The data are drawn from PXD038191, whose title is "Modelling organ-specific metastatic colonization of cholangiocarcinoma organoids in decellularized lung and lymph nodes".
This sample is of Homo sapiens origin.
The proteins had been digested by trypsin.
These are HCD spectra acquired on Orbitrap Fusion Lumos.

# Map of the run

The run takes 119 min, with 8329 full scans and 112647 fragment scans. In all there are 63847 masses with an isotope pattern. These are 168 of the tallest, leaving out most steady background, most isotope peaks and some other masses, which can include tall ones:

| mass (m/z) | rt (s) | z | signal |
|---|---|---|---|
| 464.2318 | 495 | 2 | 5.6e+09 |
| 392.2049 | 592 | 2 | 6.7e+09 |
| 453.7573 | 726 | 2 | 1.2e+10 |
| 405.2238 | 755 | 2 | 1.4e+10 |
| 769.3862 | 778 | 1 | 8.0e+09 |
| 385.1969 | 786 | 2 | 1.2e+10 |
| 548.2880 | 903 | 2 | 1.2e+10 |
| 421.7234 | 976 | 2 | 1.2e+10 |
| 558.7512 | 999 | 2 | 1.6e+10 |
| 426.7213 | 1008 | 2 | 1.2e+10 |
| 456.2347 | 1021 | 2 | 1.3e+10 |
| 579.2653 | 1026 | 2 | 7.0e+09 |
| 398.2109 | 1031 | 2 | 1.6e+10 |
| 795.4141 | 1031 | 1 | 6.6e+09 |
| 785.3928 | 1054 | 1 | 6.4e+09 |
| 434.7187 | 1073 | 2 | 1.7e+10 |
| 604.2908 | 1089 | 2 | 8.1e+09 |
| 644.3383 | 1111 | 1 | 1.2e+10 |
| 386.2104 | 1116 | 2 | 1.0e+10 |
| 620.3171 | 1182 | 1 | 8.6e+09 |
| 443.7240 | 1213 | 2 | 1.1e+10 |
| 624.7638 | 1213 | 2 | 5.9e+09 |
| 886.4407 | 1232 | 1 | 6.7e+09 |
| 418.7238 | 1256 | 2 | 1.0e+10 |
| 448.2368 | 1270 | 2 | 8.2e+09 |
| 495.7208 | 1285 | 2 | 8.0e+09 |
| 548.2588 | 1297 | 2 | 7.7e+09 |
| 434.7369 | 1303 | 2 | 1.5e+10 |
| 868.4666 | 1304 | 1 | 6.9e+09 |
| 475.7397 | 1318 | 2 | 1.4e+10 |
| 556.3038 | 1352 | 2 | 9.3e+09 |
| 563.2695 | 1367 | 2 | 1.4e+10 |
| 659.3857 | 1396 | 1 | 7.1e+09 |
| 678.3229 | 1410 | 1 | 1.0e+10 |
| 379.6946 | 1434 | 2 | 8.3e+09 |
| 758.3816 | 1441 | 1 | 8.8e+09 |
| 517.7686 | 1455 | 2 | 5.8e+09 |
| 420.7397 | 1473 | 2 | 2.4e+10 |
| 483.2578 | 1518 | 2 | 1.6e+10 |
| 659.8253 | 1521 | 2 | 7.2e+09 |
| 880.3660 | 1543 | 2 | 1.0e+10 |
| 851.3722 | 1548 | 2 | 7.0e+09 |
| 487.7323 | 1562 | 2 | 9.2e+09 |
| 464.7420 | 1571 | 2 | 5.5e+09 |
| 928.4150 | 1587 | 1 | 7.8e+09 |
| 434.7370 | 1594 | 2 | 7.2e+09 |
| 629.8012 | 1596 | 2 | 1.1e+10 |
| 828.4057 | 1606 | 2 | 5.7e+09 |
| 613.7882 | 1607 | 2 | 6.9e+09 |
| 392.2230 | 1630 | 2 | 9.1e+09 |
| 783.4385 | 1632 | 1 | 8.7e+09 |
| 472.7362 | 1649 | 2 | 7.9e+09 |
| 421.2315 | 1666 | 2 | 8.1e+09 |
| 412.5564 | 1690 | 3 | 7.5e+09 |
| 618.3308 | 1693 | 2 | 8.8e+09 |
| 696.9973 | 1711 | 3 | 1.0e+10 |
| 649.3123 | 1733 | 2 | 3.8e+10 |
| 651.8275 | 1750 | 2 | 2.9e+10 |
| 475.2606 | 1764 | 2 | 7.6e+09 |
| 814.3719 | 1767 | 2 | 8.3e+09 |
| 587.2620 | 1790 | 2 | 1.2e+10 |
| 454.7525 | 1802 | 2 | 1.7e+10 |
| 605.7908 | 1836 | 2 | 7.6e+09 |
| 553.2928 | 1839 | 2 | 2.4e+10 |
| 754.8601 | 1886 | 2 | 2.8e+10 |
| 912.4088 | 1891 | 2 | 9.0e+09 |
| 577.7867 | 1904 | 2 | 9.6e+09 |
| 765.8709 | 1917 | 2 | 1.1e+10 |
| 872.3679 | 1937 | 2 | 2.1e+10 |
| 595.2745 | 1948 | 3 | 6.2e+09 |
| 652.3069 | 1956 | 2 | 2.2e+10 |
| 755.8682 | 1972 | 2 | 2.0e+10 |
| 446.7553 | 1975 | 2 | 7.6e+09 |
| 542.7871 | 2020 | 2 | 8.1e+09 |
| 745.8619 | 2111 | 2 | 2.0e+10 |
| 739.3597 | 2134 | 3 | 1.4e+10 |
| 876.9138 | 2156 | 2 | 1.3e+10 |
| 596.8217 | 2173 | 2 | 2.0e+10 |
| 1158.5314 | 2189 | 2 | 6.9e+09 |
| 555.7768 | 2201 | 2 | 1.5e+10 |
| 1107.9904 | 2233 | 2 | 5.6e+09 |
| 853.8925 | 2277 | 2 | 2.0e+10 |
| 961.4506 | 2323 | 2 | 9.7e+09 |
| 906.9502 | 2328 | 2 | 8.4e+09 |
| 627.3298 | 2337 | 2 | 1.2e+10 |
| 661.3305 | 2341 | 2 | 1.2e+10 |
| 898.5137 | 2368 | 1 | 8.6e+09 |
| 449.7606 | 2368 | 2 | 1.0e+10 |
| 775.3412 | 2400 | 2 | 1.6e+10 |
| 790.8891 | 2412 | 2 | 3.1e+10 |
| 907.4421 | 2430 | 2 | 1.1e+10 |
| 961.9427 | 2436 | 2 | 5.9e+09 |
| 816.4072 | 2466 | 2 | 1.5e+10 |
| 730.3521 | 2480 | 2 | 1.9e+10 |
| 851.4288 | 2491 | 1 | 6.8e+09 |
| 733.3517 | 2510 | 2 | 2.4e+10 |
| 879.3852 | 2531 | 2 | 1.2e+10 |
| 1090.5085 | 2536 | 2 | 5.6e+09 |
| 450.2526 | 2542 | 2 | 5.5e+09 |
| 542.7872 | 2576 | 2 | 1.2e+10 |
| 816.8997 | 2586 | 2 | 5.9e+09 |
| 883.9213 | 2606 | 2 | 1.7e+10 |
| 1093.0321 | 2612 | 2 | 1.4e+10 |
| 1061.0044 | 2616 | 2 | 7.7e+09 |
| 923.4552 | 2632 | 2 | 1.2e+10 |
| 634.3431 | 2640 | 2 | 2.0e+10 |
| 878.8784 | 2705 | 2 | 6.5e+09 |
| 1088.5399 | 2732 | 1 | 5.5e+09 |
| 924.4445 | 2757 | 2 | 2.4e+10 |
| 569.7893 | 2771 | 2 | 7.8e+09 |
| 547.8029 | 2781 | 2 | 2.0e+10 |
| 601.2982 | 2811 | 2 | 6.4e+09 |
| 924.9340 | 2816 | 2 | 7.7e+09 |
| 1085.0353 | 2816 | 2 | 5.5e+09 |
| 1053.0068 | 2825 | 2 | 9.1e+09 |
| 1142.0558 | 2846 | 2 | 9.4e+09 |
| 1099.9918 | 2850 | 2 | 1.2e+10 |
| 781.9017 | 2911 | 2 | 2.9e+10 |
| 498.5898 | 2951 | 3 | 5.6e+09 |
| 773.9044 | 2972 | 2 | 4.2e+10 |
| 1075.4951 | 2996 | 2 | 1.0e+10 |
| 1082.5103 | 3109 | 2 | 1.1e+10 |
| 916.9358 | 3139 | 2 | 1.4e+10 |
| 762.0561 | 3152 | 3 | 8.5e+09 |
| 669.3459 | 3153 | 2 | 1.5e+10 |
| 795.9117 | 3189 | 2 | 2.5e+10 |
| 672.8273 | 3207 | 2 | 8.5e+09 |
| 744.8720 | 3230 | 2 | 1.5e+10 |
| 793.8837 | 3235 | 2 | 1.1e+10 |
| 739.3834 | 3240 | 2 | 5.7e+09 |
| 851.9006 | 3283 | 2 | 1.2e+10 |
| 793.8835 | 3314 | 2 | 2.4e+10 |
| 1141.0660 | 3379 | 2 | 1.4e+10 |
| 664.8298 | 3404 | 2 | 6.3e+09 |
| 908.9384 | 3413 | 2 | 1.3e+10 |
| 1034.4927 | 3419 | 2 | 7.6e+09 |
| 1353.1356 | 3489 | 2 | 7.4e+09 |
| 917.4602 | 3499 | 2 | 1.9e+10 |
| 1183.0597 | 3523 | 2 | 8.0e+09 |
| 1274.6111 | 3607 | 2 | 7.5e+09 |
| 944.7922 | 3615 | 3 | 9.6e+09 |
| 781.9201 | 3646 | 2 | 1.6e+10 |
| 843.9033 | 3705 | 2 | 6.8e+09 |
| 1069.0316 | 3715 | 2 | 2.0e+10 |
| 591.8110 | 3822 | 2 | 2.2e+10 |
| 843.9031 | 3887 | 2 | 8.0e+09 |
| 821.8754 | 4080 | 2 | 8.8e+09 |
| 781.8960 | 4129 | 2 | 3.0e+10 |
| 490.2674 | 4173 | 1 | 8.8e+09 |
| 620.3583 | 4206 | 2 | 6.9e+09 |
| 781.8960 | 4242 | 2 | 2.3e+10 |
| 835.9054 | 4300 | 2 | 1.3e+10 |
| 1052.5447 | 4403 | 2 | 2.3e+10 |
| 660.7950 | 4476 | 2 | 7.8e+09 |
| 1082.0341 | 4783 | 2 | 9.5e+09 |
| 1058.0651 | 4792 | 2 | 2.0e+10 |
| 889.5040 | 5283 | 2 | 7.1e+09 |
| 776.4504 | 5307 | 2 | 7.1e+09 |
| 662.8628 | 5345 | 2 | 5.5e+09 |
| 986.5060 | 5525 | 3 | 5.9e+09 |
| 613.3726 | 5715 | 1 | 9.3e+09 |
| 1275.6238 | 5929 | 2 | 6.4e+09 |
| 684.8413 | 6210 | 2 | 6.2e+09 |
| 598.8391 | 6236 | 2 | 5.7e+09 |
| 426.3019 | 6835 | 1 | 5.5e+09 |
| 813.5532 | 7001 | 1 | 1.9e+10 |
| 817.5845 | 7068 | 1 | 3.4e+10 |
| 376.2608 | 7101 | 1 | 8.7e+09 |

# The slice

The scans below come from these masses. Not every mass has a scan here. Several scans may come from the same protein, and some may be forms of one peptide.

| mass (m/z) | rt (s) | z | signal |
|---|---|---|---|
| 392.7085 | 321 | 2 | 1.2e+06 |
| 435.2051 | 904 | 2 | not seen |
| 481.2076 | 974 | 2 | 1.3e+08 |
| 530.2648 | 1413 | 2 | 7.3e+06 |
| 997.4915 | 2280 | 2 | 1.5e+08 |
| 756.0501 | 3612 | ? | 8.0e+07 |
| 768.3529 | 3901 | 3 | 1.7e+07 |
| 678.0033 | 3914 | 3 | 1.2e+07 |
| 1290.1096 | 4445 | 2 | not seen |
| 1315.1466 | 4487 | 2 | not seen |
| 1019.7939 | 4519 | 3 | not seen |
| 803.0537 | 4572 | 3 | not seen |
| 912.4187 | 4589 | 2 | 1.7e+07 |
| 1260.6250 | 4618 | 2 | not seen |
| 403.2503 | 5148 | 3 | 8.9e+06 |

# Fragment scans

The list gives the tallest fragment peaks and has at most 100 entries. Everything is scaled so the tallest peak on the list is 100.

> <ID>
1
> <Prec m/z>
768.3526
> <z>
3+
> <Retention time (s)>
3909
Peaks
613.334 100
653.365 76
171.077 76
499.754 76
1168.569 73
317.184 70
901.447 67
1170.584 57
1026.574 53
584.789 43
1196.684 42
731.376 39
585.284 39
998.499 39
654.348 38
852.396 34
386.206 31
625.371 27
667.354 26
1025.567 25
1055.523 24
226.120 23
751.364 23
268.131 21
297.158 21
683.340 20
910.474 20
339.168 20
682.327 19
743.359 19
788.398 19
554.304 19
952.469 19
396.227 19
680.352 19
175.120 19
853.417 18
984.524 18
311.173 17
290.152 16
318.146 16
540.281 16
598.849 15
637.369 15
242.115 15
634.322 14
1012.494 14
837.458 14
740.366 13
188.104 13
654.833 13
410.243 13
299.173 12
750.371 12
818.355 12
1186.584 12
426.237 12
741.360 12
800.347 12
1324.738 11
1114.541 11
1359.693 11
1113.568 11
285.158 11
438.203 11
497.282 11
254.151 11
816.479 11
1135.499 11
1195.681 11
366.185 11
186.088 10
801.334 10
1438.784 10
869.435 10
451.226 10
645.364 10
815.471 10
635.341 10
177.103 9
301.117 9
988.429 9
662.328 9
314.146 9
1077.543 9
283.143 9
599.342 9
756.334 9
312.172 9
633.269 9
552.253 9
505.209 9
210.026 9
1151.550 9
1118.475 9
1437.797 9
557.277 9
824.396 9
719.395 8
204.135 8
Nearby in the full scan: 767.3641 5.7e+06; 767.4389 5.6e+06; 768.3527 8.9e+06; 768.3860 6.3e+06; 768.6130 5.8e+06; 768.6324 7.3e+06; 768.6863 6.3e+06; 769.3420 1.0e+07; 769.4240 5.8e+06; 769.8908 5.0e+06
Call: GDQGFQGQP(ox)GFP(ox)GPP(ox)GPP(ox)GFP(ox)GK (70%)
Assignments: [(204.135, "y2"), (268.131, "internal-P(ox)GP"), (299.173, "y3-H2O"), (301.117, "b3"), (314.146, "internal-QGQ"), (317.184, "y3"), (318.146, "internal-P(ox)GF"), (438.203, "internal-P(ox)GPP(ox)G"), (451.226, "y9++"), (499.754, "y10++"), (505.209, "b5"), (584.789, "y12++"), (633.269, "b6"), (634.322, "y6"), (731.376, "y7"), (743.359, "y15++"), (788.398, "y8"), (818.355, "b8"), (901.447, "y9"), (988.429, "b10"), (998.499, "y10"), (1055.523, "y11"), (1135.499, "b11"), (1151.550, "y12-NH3"), (1168.569, "y12")]

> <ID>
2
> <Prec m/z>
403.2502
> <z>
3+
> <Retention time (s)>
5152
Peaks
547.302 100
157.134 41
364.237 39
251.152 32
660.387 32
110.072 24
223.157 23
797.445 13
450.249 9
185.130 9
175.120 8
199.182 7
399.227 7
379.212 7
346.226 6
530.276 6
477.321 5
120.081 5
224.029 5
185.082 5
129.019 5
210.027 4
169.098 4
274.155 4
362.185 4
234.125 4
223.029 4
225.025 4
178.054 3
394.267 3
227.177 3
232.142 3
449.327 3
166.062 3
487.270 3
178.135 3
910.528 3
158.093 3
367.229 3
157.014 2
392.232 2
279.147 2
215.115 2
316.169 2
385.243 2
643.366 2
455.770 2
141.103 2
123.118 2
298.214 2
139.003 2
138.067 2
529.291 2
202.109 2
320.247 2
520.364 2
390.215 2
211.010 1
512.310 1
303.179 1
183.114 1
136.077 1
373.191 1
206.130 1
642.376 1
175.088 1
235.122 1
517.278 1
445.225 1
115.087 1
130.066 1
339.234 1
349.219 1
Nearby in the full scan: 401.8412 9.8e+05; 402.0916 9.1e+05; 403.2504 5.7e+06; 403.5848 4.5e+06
Call: ALLLHLPAFGR (99%)
Assignments: [(110.072, "Imm-H"), (120.081, "Imm-F"), (141.103, "internal-PA-CO"), (157.134, "a2"), (158.093, "y1-NH3"), (169.098, "internal-PA"), (175.120, "y1"), (185.130, "b2"), (199.182, "internal-LL-CO"), (215.115, "y2-NH3"), (223.157, "internal-LH-CO"), (227.177, "internal-LL"), (232.142, "y2"), (251.152, "internal-LH"), (274.155, "y5++"), (298.214, "b3"), (316.169, "internal-PAF"), (362.185, "y3-NH3"), (364.237, "internal-LLH"), (373.191, "internal-PAFG"), (379.212, "y3"), (399.227, "y7++"), (450.249, "y4"), (455.770, "y8++"), (477.321, "internal-LLLH"), (512.310, "y9++"), (530.276, "y5-NH3"), (547.302, "y5"), (643.366, "y6-NH3"), (660.387, "y6"), (797.445, "y7"), (910.528, "y8")]

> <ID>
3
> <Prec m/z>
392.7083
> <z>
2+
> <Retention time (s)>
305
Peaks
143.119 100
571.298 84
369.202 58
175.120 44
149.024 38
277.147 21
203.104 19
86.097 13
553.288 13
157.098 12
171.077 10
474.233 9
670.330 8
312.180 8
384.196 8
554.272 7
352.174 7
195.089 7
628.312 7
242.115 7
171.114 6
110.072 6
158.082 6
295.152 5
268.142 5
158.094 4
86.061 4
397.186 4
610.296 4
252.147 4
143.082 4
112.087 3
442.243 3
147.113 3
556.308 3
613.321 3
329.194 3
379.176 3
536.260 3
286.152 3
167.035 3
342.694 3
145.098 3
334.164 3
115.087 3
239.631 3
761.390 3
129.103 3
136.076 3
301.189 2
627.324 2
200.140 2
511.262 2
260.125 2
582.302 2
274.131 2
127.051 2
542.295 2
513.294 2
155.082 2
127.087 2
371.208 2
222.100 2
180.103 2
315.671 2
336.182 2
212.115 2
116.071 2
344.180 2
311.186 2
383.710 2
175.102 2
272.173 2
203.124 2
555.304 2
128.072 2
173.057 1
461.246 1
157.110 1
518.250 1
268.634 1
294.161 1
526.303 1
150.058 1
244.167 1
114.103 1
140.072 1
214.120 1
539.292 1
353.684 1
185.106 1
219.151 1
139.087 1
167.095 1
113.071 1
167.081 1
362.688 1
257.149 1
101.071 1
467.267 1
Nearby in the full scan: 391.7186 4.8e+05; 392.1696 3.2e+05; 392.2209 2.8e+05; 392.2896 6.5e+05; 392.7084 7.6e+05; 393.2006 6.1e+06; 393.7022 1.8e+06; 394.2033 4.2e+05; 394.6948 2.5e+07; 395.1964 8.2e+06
Call: VGGTTGHR (90%)
Assignments: [(110.072, "Imm-H"), (112.087, "Imm-R-NH3"), (129.103, "a2"), (139.087, "b2-H2O"), (157.098, "b2"), (157.110, "y1-H2O"), (158.094, "y1-NH3"), (167.095, "internal-GH-CO"), (175.120, "y1"), (195.089, "internal-GH"), (203.104, "internal-TT"), (214.120, "b3"), (242.115, "internal-GTT-H2O"), (260.125, "internal-GTT"), (277.147, "y5-H2O++"), (286.152, "y5++"), (295.152, "y2-NH3"), (312.180, "y2"), (352.174, "y3-NH3"), (369.202, "y3"), (384.196, "parent-NH3++"), (397.186, "internal-TTGH"), (553.288, "y5-H2O"), (554.272, "y5-NH3"), (571.298, "y5"), (582.302, "a7"), (610.296, "b7")]

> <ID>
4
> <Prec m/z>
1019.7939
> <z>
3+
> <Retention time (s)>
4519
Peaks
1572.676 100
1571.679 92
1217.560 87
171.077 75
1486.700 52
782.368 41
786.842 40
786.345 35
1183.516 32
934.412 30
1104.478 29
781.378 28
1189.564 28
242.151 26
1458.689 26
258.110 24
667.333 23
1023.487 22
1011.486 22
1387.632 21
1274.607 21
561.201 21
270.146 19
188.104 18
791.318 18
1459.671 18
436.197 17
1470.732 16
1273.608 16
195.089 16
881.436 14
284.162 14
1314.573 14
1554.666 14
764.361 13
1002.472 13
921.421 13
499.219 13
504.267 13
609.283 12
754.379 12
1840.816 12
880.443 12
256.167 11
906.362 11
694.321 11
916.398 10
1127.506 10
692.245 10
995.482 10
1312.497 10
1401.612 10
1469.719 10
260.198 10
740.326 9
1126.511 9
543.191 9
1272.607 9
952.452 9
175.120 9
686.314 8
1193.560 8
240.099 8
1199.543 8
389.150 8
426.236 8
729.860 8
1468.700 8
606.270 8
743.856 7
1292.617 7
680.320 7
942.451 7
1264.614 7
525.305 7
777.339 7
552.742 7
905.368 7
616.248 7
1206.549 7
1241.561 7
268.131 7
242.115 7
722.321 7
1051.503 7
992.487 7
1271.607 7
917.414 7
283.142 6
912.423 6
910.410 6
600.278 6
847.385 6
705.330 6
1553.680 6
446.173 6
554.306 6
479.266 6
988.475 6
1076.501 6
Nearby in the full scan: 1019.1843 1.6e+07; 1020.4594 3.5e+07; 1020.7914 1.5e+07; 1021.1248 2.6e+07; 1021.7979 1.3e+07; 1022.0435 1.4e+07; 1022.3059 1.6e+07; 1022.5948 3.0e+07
Call: GHP(ox)GAP(ox)GPSGSP(ox)GLP(ox)GVP(ox)GSMGDMVNYDEIK (70%)
Assignments: [(171.077, "internal-P(ox)G"), (195.089, "b2"), (240.099, "internal-GSP(ox)-H2O"), (242.115, "internal-P(ox)GA"), (258.110, "internal-GSP(ox)"), (260.198, "y2"), (268.131, "internal-P(ox)GP"), (270.146, "internal-P(ox)GV"), (284.162, "internal-P(ox)GL"), (389.150, "internal-P(ox)GSM"), (436.197, "b5"), (446.173, "internal-P(ox)GSMG"), (499.219, "internal-P(ox)GPSGS"), (504.267, "y4"), (552.742, "b13++"), (561.201, "internal-P(ox)GSMGD"), (600.278, "b14-H2O++"), (606.270, "b7"), (609.283, "b14++"), (667.333, "y5"), (694.321, "b16++"), (743.856, "b17++"), (777.339, "y14-H2O++"), (781.378, "y6"), (786.345, "y14++"), (786.842, "y14++ isotope"), (880.443, "y7"), (916.398, "b11-H2O"), (917.414, "y28+++"), (934.412, "b11"), (1011.486, "y8"), (1104.478, "b13"), (1126.511, "y9"), (1127.506, "y9 isotope"), (1189.564, "a14"), (1199.543, "b14-H2O"), (1217.560, "b14"), (1314.573, "y11"), (1387.632, "b16"), (1401.612, "y12"), (1468.700, "b17-H2O"), (1486.700, "b17"), (1553.680, "y14-H2O"), (1554.666, "y14-NH3"), (1571.679, "y14"), (1572.676, "y14 isotope"), (1840.816, "y17")]

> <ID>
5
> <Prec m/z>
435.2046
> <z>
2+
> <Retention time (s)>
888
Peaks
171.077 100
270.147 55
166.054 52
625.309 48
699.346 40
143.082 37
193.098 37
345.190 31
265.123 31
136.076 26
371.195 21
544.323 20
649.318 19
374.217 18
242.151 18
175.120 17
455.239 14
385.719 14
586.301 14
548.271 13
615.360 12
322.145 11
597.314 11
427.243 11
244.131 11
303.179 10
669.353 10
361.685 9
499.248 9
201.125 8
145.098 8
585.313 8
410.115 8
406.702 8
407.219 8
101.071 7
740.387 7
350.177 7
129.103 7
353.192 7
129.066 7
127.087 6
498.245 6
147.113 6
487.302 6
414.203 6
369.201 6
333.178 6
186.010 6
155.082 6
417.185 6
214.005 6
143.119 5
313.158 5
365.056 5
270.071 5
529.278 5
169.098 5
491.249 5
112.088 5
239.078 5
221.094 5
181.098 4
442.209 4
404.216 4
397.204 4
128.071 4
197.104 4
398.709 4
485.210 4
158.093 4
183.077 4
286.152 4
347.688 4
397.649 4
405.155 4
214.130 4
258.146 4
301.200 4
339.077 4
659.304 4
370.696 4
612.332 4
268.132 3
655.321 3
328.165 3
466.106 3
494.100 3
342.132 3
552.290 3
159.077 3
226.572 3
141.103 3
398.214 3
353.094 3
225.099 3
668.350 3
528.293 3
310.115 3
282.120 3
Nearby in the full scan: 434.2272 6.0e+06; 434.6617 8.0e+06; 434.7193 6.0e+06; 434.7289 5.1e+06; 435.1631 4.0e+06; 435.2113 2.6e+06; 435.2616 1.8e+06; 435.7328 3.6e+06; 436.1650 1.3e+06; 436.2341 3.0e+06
Call: GYTGSAGEK (90%)
Assignments: [(129.103, "y1-H2O"), (136.076, "Imm-Y"), (147.113, "y1"), (193.098, "a2"), (221.094, "b2"), (258.146, "y2-H2O"), (322.145, "b3"), (333.178, "y3"), (404.216, "y4"), (491.249, "y5"), (548.271, "y6"), (649.318, "y7")]

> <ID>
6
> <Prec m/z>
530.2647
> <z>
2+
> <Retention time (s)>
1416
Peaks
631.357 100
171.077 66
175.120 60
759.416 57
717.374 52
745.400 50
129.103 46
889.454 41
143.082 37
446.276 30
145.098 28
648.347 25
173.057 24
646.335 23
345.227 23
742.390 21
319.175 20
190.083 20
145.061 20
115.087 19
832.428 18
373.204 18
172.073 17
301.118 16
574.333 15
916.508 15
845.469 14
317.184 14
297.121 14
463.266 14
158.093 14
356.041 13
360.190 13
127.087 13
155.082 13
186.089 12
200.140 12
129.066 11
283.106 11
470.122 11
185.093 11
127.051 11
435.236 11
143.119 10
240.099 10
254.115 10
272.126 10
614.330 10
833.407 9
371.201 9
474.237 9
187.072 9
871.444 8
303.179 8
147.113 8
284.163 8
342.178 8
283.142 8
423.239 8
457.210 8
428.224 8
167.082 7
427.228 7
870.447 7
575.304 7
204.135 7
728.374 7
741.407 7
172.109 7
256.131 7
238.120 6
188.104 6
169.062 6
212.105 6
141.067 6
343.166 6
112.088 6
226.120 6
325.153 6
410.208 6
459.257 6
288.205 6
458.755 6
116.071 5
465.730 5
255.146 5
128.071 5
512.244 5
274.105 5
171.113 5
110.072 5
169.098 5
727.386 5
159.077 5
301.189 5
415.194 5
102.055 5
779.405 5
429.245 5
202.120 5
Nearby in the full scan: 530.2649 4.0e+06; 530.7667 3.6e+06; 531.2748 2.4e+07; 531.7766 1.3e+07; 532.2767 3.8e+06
Call: DGQQGQTGLR (99%)
Assignments: [(112.088, "Imm-R-NH3"), (145.061, "a2"), (158.093, "y1-NH3"), (173.057, "b2"), (175.120, "y1"), (283.106, "b3-H2O"), (288.205, "y2"), (301.118, "b3"), (345.227, "y3"), (415.194, "internal-QGQT"), (429.245, "y4-NH3"), (435.236, "y8-H2O++"), (446.276, "y4"), (574.333, "y5"), (614.330, "y6-NH3"), (631.357, "y6"), (741.407, "y7-H2O"), (742.390, "y7-NH3"), (759.416, "y7"), (870.447, "y8-NH3")]

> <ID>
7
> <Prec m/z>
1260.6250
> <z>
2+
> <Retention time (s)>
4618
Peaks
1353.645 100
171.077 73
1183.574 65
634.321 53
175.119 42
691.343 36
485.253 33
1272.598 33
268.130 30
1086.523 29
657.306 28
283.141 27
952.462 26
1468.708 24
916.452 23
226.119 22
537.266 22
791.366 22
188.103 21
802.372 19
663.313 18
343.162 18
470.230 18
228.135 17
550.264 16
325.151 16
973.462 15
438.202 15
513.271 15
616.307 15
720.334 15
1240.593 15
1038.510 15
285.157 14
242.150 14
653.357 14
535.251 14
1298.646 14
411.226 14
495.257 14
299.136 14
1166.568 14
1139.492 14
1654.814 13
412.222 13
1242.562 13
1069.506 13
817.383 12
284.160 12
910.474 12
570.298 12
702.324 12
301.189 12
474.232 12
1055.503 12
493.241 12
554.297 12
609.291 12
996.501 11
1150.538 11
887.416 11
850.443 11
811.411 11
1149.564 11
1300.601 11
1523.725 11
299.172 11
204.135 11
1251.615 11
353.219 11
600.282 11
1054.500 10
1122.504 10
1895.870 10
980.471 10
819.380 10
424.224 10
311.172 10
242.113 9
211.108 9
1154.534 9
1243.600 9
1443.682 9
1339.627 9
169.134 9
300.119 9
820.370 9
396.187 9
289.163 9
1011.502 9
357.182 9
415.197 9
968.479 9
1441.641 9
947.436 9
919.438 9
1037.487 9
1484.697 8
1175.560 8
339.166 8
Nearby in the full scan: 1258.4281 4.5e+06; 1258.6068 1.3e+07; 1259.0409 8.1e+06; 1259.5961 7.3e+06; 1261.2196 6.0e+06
Call: GDIGIGIAGENGLP(ox)GPP(ox)GPQGPP(ox)GYGK (75%)
Assignments: [(204.135, "y2"), (228.135, "internal-GIG"), (242.150, "internal-GIA"), (268.130, "b3-H2O"), (283.141, "internal-GPQ"), (284.160, "internal-GLP(ox)"), (285.157, "internal-NGL"), (299.172, "internal-GIAG"), (325.151, "b4-H2O"), (343.162, "b4"), (396.187, "internal-P(ox)GPQ"), (424.224, "y4"), (493.241, "internal-PP(ox)GPQ"), (495.257, "b6-H2O"), (513.271, "b6"), (535.251, "internal-P(ox)GPP(ox)GP"), (537.266, "y5"), (550.264, "internal-PP(ox)GPQG"), (634.321, "y6"), (691.343, "y7"), (802.372, "y8-NH3"), (916.452, "y9"), (980.471, "b11-NH3"), (1037.487, "b12-NH3"), (1069.506, "y11-NH3"), (1086.523, "y11"), (1183.574, "y12"), (1240.593, "y13"), (1251.615, "parent-H2O++"), (1353.645, "y14")]

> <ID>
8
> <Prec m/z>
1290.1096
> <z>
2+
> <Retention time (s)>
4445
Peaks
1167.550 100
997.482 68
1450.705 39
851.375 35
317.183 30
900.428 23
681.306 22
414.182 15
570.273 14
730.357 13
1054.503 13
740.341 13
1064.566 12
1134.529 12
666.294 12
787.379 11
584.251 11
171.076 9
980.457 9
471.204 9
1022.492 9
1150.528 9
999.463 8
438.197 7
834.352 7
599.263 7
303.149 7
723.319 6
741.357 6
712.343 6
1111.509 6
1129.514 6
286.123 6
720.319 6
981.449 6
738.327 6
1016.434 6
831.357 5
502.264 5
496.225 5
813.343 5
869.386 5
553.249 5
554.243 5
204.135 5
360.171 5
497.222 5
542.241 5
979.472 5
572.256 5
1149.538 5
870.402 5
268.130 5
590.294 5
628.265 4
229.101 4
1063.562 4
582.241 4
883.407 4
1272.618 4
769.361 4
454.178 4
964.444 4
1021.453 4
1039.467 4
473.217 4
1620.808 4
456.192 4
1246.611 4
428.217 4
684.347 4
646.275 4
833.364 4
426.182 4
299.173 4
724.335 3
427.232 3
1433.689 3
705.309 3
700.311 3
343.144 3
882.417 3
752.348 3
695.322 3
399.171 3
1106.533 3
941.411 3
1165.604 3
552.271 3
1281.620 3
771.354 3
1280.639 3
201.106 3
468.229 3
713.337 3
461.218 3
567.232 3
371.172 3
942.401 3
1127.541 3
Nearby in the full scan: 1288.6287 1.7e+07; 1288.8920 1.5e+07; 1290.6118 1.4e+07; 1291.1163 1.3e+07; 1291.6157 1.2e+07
Call: MGATGPMGQQGIP(ox)GIP(ox)GPP(ox)GPMGQP(ox)GK (75%)
Assignments: [(171.076, "internal-P(ox)G"), (201.106, "internal-PM-CO"), (204.135, "y2"), (229.101, "internal-PM"), (268.130, "internal-P(ox)GP"), (286.123, "internal-GPM"), (299.173, "y3-H2O"), (317.183, "y3"), (343.144, "b4-H2O"), (399.171, "internal-P(ox)GPM"), (414.182, "internal-PMGQ"), (427.232, "y4-H2O"), (428.217, "y4-NH3"), (438.197, "internal-P(ox)GPP(ox)G"), (456.192, "internal-P(ox)GPMG"), (496.225, "internal-PP(ox)GPM"), (497.222, "b6-H2O"), (502.264, "y5"), (542.241, "internal-PMGQQ"), (553.249, "internal-PP(ox)GPMG"), (584.251, "internal-P(ox)GPMGQ"), (599.263, "internal-PMGQQG"), (628.265, "b7-H2O"), (646.275, "b7"), (713.337, "y7-NH3"), (730.357, "y7"), (787.379, "y8"), (813.343, "b9-H2O"), (831.357, "b9"), (883.407, "y9-NH3"), (900.428, "y9"), (980.457, "y10-NH3"), (997.482, "y10"), (1016.434, "b11"), (1054.503, "y11"), (1111.509, "b12-H2O"), (1129.514, "b12"), (1150.528, "y12-NH3"), (1167.550, "y12"), (1280.639, "y13"), (1433.689, "y15-NH3"), (1450.705, "y15"), (1620.808, "y17")]

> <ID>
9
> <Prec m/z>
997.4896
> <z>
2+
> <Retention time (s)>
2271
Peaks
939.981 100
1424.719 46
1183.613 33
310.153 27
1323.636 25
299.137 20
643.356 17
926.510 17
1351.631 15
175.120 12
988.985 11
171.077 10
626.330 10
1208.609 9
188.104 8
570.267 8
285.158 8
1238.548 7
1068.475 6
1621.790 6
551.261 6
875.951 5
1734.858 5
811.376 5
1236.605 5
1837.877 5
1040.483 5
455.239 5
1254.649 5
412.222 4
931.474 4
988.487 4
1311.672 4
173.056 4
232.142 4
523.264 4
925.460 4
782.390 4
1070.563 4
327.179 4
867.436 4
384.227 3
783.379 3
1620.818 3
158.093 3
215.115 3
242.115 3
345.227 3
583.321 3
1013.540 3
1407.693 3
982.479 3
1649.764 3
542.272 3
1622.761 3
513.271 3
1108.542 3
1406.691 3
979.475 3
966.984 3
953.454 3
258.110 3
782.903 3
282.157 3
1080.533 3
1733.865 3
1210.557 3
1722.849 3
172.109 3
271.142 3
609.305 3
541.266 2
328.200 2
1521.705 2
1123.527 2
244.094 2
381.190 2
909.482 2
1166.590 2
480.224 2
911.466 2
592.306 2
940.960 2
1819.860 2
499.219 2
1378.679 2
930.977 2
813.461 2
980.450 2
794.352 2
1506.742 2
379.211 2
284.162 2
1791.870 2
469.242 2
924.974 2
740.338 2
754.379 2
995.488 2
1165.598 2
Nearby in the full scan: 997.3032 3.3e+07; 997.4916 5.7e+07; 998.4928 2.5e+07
Call: DGAP(ox)GRP(ox)GAP(ox)GSP(ox)GLP(ox)GQIGR (75%)
Assignments: [(158.093, "y1-NH3"), (171.077, "internal-P(ox)G"), (173.056, "b2"), (175.120, "y1"), (215.115, "y2-NH3"), (232.142, "y2"), (242.115, "internal-GAP(ox)"), (244.094, "b3"), (258.110, "internal-P(ox)GS"), (284.162, "internal-P(ox)GL"), (299.137, "internal-P(ox)GQ"), (327.179, "internal-P(ox)GR"), (328.200, "y3-NH3"), (345.227, "y3"), (412.222, "internal-LP(ox)GQ"), (469.242, "internal-P(ox)GQIG"), (499.219, "internal-P(ox)GAP(ox)GS"), (541.266, "internal-P(ox)GSP(ox)GL"), (542.272, "a6"), (570.267, "b6"), (592.306, "y12++"), (626.330, "y6-NH3"), (643.356, "y6"), (740.338, "b8"), (783.379, "a9"), (794.352, "b9-NH3"), (811.376, "b9"), (813.461, "y8"), (867.436, "y18-NH3++"), (875.951, "y18++"), (909.482, "y9-NH3"), (911.466, "y19++"), (926.510, "y9"), (930.977, "y20-H2O++"), (931.474, "y20-NH3++"), (939.981, "y20++"), (988.487, "parent-H2O++"), (988.985, "parent-NH3++"), (1013.540, "y10"), (1040.483, "a12"), (1068.475, "b12"), (1070.563, "y11"), (1165.598, "y12-H2O"), (1166.590, "y12-NH3"), (1183.613, "y12"), (1210.557, "a14"), (1238.548, "b14"), (1254.649, "y13"), (1311.672, "y14"), (1323.636, "a15"), (1351.631, "b15"), (1407.693, "y15-NH3"), (1424.719, "y15"), (1521.705, "b17"), (1620.818, "y17-NH3"), (1649.764, "b18"), (1733.865, "y18-NH3"), (1734.858, "y18-NH3 isotope"), (1791.870, "a20"), (1819.860, "b20")]

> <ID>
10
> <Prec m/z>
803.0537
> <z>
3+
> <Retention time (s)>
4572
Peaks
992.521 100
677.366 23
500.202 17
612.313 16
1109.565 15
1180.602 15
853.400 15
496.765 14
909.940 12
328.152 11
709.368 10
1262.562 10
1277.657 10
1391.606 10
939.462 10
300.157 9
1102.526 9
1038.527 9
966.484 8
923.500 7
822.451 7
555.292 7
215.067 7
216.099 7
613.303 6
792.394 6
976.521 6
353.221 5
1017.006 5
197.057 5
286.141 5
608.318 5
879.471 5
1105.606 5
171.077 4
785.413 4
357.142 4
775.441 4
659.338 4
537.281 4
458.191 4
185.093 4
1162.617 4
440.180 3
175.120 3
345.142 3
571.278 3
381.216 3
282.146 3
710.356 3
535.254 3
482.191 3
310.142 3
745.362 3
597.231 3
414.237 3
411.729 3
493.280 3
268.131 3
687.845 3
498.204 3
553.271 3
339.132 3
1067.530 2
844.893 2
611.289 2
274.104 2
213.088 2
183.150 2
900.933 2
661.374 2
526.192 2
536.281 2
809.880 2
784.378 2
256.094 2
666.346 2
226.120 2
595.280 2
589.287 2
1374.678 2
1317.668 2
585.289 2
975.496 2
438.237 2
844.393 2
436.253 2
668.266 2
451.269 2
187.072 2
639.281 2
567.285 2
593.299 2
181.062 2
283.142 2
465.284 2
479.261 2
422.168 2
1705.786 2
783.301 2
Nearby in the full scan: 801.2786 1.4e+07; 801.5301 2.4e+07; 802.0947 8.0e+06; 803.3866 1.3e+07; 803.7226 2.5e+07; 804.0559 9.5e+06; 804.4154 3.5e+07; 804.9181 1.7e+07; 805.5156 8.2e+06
Call: GN(deam)TTTLISEN(deam)GHAADTLTATNFR (95%)
Assignments: [(175.120, "y1"), (256.094, "b3-H2O"), (274.104, "b3"), (357.142, "b4-H2O"), (411.729, "y7++"), (458.191, "b5-H2O"), (537.281, "y4"), (571.278, "b6-H2O"), (589.287, "b6"), (608.318, "y5"), (659.338, "y12++"), (687.845, "y13++"), (709.368, "y6"), (745.362, "y14++"), (809.880, "y15++"), (822.451, "y7"), (844.393, "y16-H2O++"), (844.893, "y16-H2O++ isotope"), (853.400, "y16++"), (900.933, "y17-H2O++"), (909.940, "y17++"), (923.500, "y8"), (966.484, "y18++"), (1017.006, "y19++"), (1038.527, "y9"), (1067.530, "y20++"), (1109.565, "y10"), (1180.602, "y11"), (1317.668, "y12"), (1374.678, "y13"), (1705.786, "y16")]

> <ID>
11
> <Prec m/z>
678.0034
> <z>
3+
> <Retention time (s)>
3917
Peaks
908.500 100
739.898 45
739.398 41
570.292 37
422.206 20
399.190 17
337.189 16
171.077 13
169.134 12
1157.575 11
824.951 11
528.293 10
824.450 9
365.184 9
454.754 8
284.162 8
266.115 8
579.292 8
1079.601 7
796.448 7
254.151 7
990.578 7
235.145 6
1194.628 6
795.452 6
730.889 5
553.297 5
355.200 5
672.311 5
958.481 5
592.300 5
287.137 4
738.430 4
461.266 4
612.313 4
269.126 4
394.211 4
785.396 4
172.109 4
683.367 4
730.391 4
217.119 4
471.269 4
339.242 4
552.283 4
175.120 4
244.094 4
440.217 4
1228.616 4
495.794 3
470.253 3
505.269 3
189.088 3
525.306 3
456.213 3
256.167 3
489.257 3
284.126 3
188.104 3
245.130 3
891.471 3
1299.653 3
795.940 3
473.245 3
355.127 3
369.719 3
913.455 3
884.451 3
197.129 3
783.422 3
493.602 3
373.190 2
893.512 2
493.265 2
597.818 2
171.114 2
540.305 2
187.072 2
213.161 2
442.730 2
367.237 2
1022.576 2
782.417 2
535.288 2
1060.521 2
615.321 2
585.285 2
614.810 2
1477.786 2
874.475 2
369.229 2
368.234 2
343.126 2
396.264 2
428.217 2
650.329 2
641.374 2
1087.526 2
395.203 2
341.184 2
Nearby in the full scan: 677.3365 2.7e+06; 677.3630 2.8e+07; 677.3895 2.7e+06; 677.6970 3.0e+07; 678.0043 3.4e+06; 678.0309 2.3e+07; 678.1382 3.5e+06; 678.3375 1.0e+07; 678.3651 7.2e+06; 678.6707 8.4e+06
Call: YVQDQVAAPFQLSN(deam)HTGR (98%)
Assignments: [(175.120, "y1"), (235.145, "a2"), (245.130, "b2-H2O"), (373.190, "b3-H2O"), (470.253, "y4"), (570.292, "y10-H2O++"), (579.292, "y10++"), (585.285, "y5"), (614.810, "y11++"), (650.329, "y12++"), (672.311, "y6"), (785.396, "y7"), (913.455, "y8"), (1060.521, "y9"), (1157.575, "y10"), (1228.616, "y11"), (1299.653, "y12")]

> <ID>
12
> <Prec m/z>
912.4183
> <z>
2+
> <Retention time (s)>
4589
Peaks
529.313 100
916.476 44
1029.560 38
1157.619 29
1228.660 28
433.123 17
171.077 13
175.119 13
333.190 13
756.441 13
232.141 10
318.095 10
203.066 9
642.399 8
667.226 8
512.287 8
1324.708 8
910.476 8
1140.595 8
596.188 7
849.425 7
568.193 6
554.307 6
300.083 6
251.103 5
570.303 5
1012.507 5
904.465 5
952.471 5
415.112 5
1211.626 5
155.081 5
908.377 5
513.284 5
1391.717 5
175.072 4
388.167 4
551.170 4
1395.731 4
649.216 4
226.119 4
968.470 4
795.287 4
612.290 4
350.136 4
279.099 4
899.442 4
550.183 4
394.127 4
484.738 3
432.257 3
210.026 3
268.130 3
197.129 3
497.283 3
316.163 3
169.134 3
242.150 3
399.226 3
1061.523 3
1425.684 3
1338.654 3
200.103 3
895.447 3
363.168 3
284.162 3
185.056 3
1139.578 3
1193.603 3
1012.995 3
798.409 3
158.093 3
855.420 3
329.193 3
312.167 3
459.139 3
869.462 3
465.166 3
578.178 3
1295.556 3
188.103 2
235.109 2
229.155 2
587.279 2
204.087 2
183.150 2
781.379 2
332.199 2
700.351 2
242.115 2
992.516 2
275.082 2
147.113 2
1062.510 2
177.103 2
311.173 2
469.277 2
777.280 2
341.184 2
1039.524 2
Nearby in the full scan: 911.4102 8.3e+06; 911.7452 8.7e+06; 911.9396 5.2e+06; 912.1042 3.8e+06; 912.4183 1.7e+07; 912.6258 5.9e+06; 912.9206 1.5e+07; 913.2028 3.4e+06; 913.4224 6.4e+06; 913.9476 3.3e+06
Call: DSDDYAQLC(cam)NIPVTGR (99%)
Assignments: [(158.093, "y1-NH3"), (169.134, "internal-PV-CO"), (175.072, "a2"), (175.119, "y1"), (185.056, "b2-H2O"), (197.129, "internal-PV"), (200.103, "internal-AQ"), (203.066, "b2"), (232.141, "y2"), (235.109, "internal-YA"), (242.150, "internal-QL"), (251.103, "internal-DY-CO"), (275.082, "internal-C(cam)N"), (279.099, "internal-DY"), (300.083, "b3-H2O"), (316.163, "y3-NH3"), (318.095, "b3"), (333.190, "y3"), (350.136, "internal-DYA"), (363.168, "internal-YAQ"), (388.167, "internal-LC(cam)N"), (394.127, "internal-DDY"), (415.112, "b4-H2O"), (432.257, "y4"), (433.123, "b4"), (465.166, "internal-DDYA"), (512.287, "y5-NH3"), (529.313, "y5"), (568.193, "a5"), (570.303, "y10-H2O++"), (578.178, "b5-H2O"), (596.188, "b5"), (642.399, "y6"), (649.216, "b6-H2O"), (667.226, "b6"), (756.441, "y7"), (777.280, "b7-H2O"), (795.287, "b7"), (899.442, "y8-NH3"), (908.377, "b8"), (916.476, "y8"), (1029.560, "y9"), (1140.595, "y10-NH3"), (1157.619, "y10"), (1211.626, "y11-NH3"), (1228.660, "y11"), (1391.717, "y12")]

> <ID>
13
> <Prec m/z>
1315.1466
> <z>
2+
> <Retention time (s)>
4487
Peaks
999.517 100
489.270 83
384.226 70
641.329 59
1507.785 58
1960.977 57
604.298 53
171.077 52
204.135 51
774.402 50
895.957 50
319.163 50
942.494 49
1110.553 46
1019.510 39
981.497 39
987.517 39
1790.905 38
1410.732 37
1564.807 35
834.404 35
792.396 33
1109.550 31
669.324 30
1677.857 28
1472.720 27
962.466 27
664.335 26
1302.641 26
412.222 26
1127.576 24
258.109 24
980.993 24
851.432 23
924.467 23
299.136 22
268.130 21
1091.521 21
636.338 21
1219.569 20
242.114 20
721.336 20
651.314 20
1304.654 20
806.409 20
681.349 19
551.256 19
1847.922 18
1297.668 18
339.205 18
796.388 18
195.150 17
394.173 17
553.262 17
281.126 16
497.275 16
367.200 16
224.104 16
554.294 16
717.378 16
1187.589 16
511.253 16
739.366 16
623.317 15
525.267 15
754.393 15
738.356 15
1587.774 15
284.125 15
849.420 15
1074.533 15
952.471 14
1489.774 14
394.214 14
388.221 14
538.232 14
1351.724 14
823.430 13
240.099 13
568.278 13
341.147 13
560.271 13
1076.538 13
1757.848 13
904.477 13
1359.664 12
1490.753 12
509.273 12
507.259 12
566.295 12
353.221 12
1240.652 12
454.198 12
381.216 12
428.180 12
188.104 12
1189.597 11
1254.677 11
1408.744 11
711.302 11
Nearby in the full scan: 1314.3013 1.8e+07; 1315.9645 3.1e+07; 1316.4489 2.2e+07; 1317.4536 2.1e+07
Call: GPSGLP(ox)GSP(ox)GP(ox)P(ox)GPP(ox)GIQGPAGLDGLDGK (75%)
Assignments: [(171.077, "internal-P(ox)G"), (204.135, "y2"), (224.104, "b3-H2O"), (240.099, "internal-P(ox)GS-H2O"), (242.114, "b3"), (258.109, "internal-P(ox)GS"), (268.130, "internal-P(ox)GP"), (281.126, "b4-H2O"), (284.125, "internal-P(ox)GP(ox)"), (299.136, "b4"), (319.163, "y3"), (339.205, "internal-PAGL"), (341.147, "internal-GP(ox)P(ox)G"), (381.216, "internal-PP(ox)GI"), (384.226, "a5"), (394.214, "b5-H2O"), (412.222, "b5"), (428.180, "internal-P(ox)GSP(ox)G"), (454.198, "internal-P(ox)GP(ox)P(ox)G"), (489.270, "y5"), (497.275, "a6"), (507.259, "b6-H2O"), (509.273, "internal-PP(ox)GIQ"), (511.253, "internal-PAGLDG"), (525.267, "b6"), (566.295, "internal-PP(ox)GIQG"), (604.298, "y6"), (641.329, "a8"), (651.314, "b8-H2O"), (669.324, "b8"), (717.378, "y7"), (754.393, "y16++"), (774.402, "y8"), (895.957, "y19++"), (924.467, "y20++"), (942.494, "y10"), (980.993, "y21++"), (981.497, "y11-H2O"), (999.517, "y11"), (1109.550, "y24++"), (1110.553, "y12-NH3"), (1127.576, "y12"), (1219.569, "b14"), (1240.652, "y13"), (1410.732, "y15"), (1489.774, "y16-H2O"), (1490.753, "y16-NH3"), (1507.785, "y16"), (1564.807, "y17"), (1677.857, "y18"), (1790.905, "y19"), (1847.922, "y20"), (1960.977, "y21")]

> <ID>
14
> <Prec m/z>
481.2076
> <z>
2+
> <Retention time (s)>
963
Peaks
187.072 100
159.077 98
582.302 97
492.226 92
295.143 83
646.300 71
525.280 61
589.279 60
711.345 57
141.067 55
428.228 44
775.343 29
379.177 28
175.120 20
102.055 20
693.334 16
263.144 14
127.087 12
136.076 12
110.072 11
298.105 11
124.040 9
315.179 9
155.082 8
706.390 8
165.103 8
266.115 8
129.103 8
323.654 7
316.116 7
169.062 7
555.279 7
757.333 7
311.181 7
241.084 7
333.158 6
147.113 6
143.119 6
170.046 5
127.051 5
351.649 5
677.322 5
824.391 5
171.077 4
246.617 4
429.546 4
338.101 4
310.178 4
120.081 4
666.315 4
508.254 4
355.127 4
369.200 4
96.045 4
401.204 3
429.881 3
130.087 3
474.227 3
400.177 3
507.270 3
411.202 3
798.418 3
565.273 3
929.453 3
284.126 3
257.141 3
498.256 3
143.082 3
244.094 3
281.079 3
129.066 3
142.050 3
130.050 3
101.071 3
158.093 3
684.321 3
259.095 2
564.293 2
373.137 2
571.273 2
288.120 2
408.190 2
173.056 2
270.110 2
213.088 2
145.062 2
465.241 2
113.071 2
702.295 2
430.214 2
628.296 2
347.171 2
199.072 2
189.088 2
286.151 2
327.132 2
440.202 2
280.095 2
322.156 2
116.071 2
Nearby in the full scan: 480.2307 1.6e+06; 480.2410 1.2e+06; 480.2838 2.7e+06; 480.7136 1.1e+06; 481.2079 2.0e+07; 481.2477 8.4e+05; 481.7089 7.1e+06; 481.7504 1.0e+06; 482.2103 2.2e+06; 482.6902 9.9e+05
Call: GEEGPP(ox)GM(ox)R (75%)
Assignments: [(102.055, "Imm-E"), (127.087, "internal-GP-CO"), (143.082, "internal-P(ox)G-CO"), (155.082, "internal-GP"), (158.093, "y1-NH3"), (159.077, "a2"), (169.062, "b2-H2O"), (171.077, "internal-P(ox)G"), (175.120, "y1"), (187.072, "b2"), (241.084, "internal-EE-H2O"), (246.617, "y4++"), (259.095, "internal-EE"), (263.144, "y5-CH4SO++"), (266.115, "internal-EGP-H2O"), (284.126, "internal-EGP"), (288.120, "a3"), (295.143, "y5++"), (298.105, "b3-H2O"), (315.179, "y3-CH4SO"), (316.116, "b3"), (322.156, "y2"), (323.654, "y6++"), (355.127, "b4-H2O"), (373.137, "b4"), (379.177, "y3"), (428.228, "y4-CH4SO"), (492.226, "y4"), (525.280, "y5-CH4SO"), (582.302, "y6-CH4SO"), (589.279, "y5"), (646.300, "y6"), (711.345, "y7-CH4SO"), (757.333, "y7-H2O"), (775.343, "y7")]

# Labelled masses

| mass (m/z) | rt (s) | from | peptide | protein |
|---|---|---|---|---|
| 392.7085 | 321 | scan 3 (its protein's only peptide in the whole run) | VGGTTGHR | IFT20 (rests on one peptide) |
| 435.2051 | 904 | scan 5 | GYTGSAGEK | COL16A1 |
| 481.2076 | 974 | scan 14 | GEEGPP(ox)GM(ox)R (uncertain) | COL16A1, if the peptide is right |
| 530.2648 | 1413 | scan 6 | DGQQGQTGLR | COL16A1 |
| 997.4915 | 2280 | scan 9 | DGAP(ox)GRP(ox)GAP(ox)GSP(ox)GLP(ox)GQIGR (uncertain) | COL16A1, if the peptide is right |
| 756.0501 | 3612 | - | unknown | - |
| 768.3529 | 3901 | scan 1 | GDQGFQGQP(ox)GFP(ox)GPP(ox)GPP(ox)GFP(ox)GK (uncertain) | COL16A1, if the peptide is right |
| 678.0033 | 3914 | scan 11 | YVQDQVAAPFQLSN(deam)HTGR | LTBP1 |
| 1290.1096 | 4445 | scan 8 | MGATGPMGQQGIP(ox)GIP(ox)GPP(ox)GPMGQP(ox)GK (uncertain) | COL16A1, if the peptide is right |
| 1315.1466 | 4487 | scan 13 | GPSGLP(ox)GSP(ox)GP(ox)P(ox)GPP(ox)GIQGPAGLDGLDGK (uncertain) | COL16A1, if the peptide is right |
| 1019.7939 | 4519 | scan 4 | GHP(ox)GAP(ox)GPSGSP(ox)GLP(ox)GVP(ox)GSMGDMVNYDEIK (uncertain) | COL16A1, if the peptide is right |
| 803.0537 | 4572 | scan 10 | GN(deam)TTTLISEN(deam)GHAADTLTATNFR | LTBP1 |
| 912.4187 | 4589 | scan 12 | DSDDYAQLC(cam)NIPVTGR | LTBP1 |
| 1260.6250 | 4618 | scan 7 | GDIGIGIAGENGLP(ox)GPP(ox)GPQGPP(ox)GYGK (uncertain) | COL16A1, if the peptide is right |
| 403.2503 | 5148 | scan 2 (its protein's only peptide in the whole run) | ALLLHLPAFGR | ADAMTS17 (rests on one peptide) |

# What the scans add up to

- Scans 5 and 6: 2 peptides of Collagen alpha-1(XVI) chain (COL16A1, Q07092). These scans cover residues 849-858 and 1108-1116 of its 1604 residues. Scans 1, 4, 7, 8, 9, 13 and 14 may belong here too.
- Scans 10, 11 and 12: 3 peptides of Latent-transforming growth factor beta-binding protein 1 (LTBP1, Q14766). These scans cover residues 334-351, 377-399 and 1569-1584 of its 1721 residues.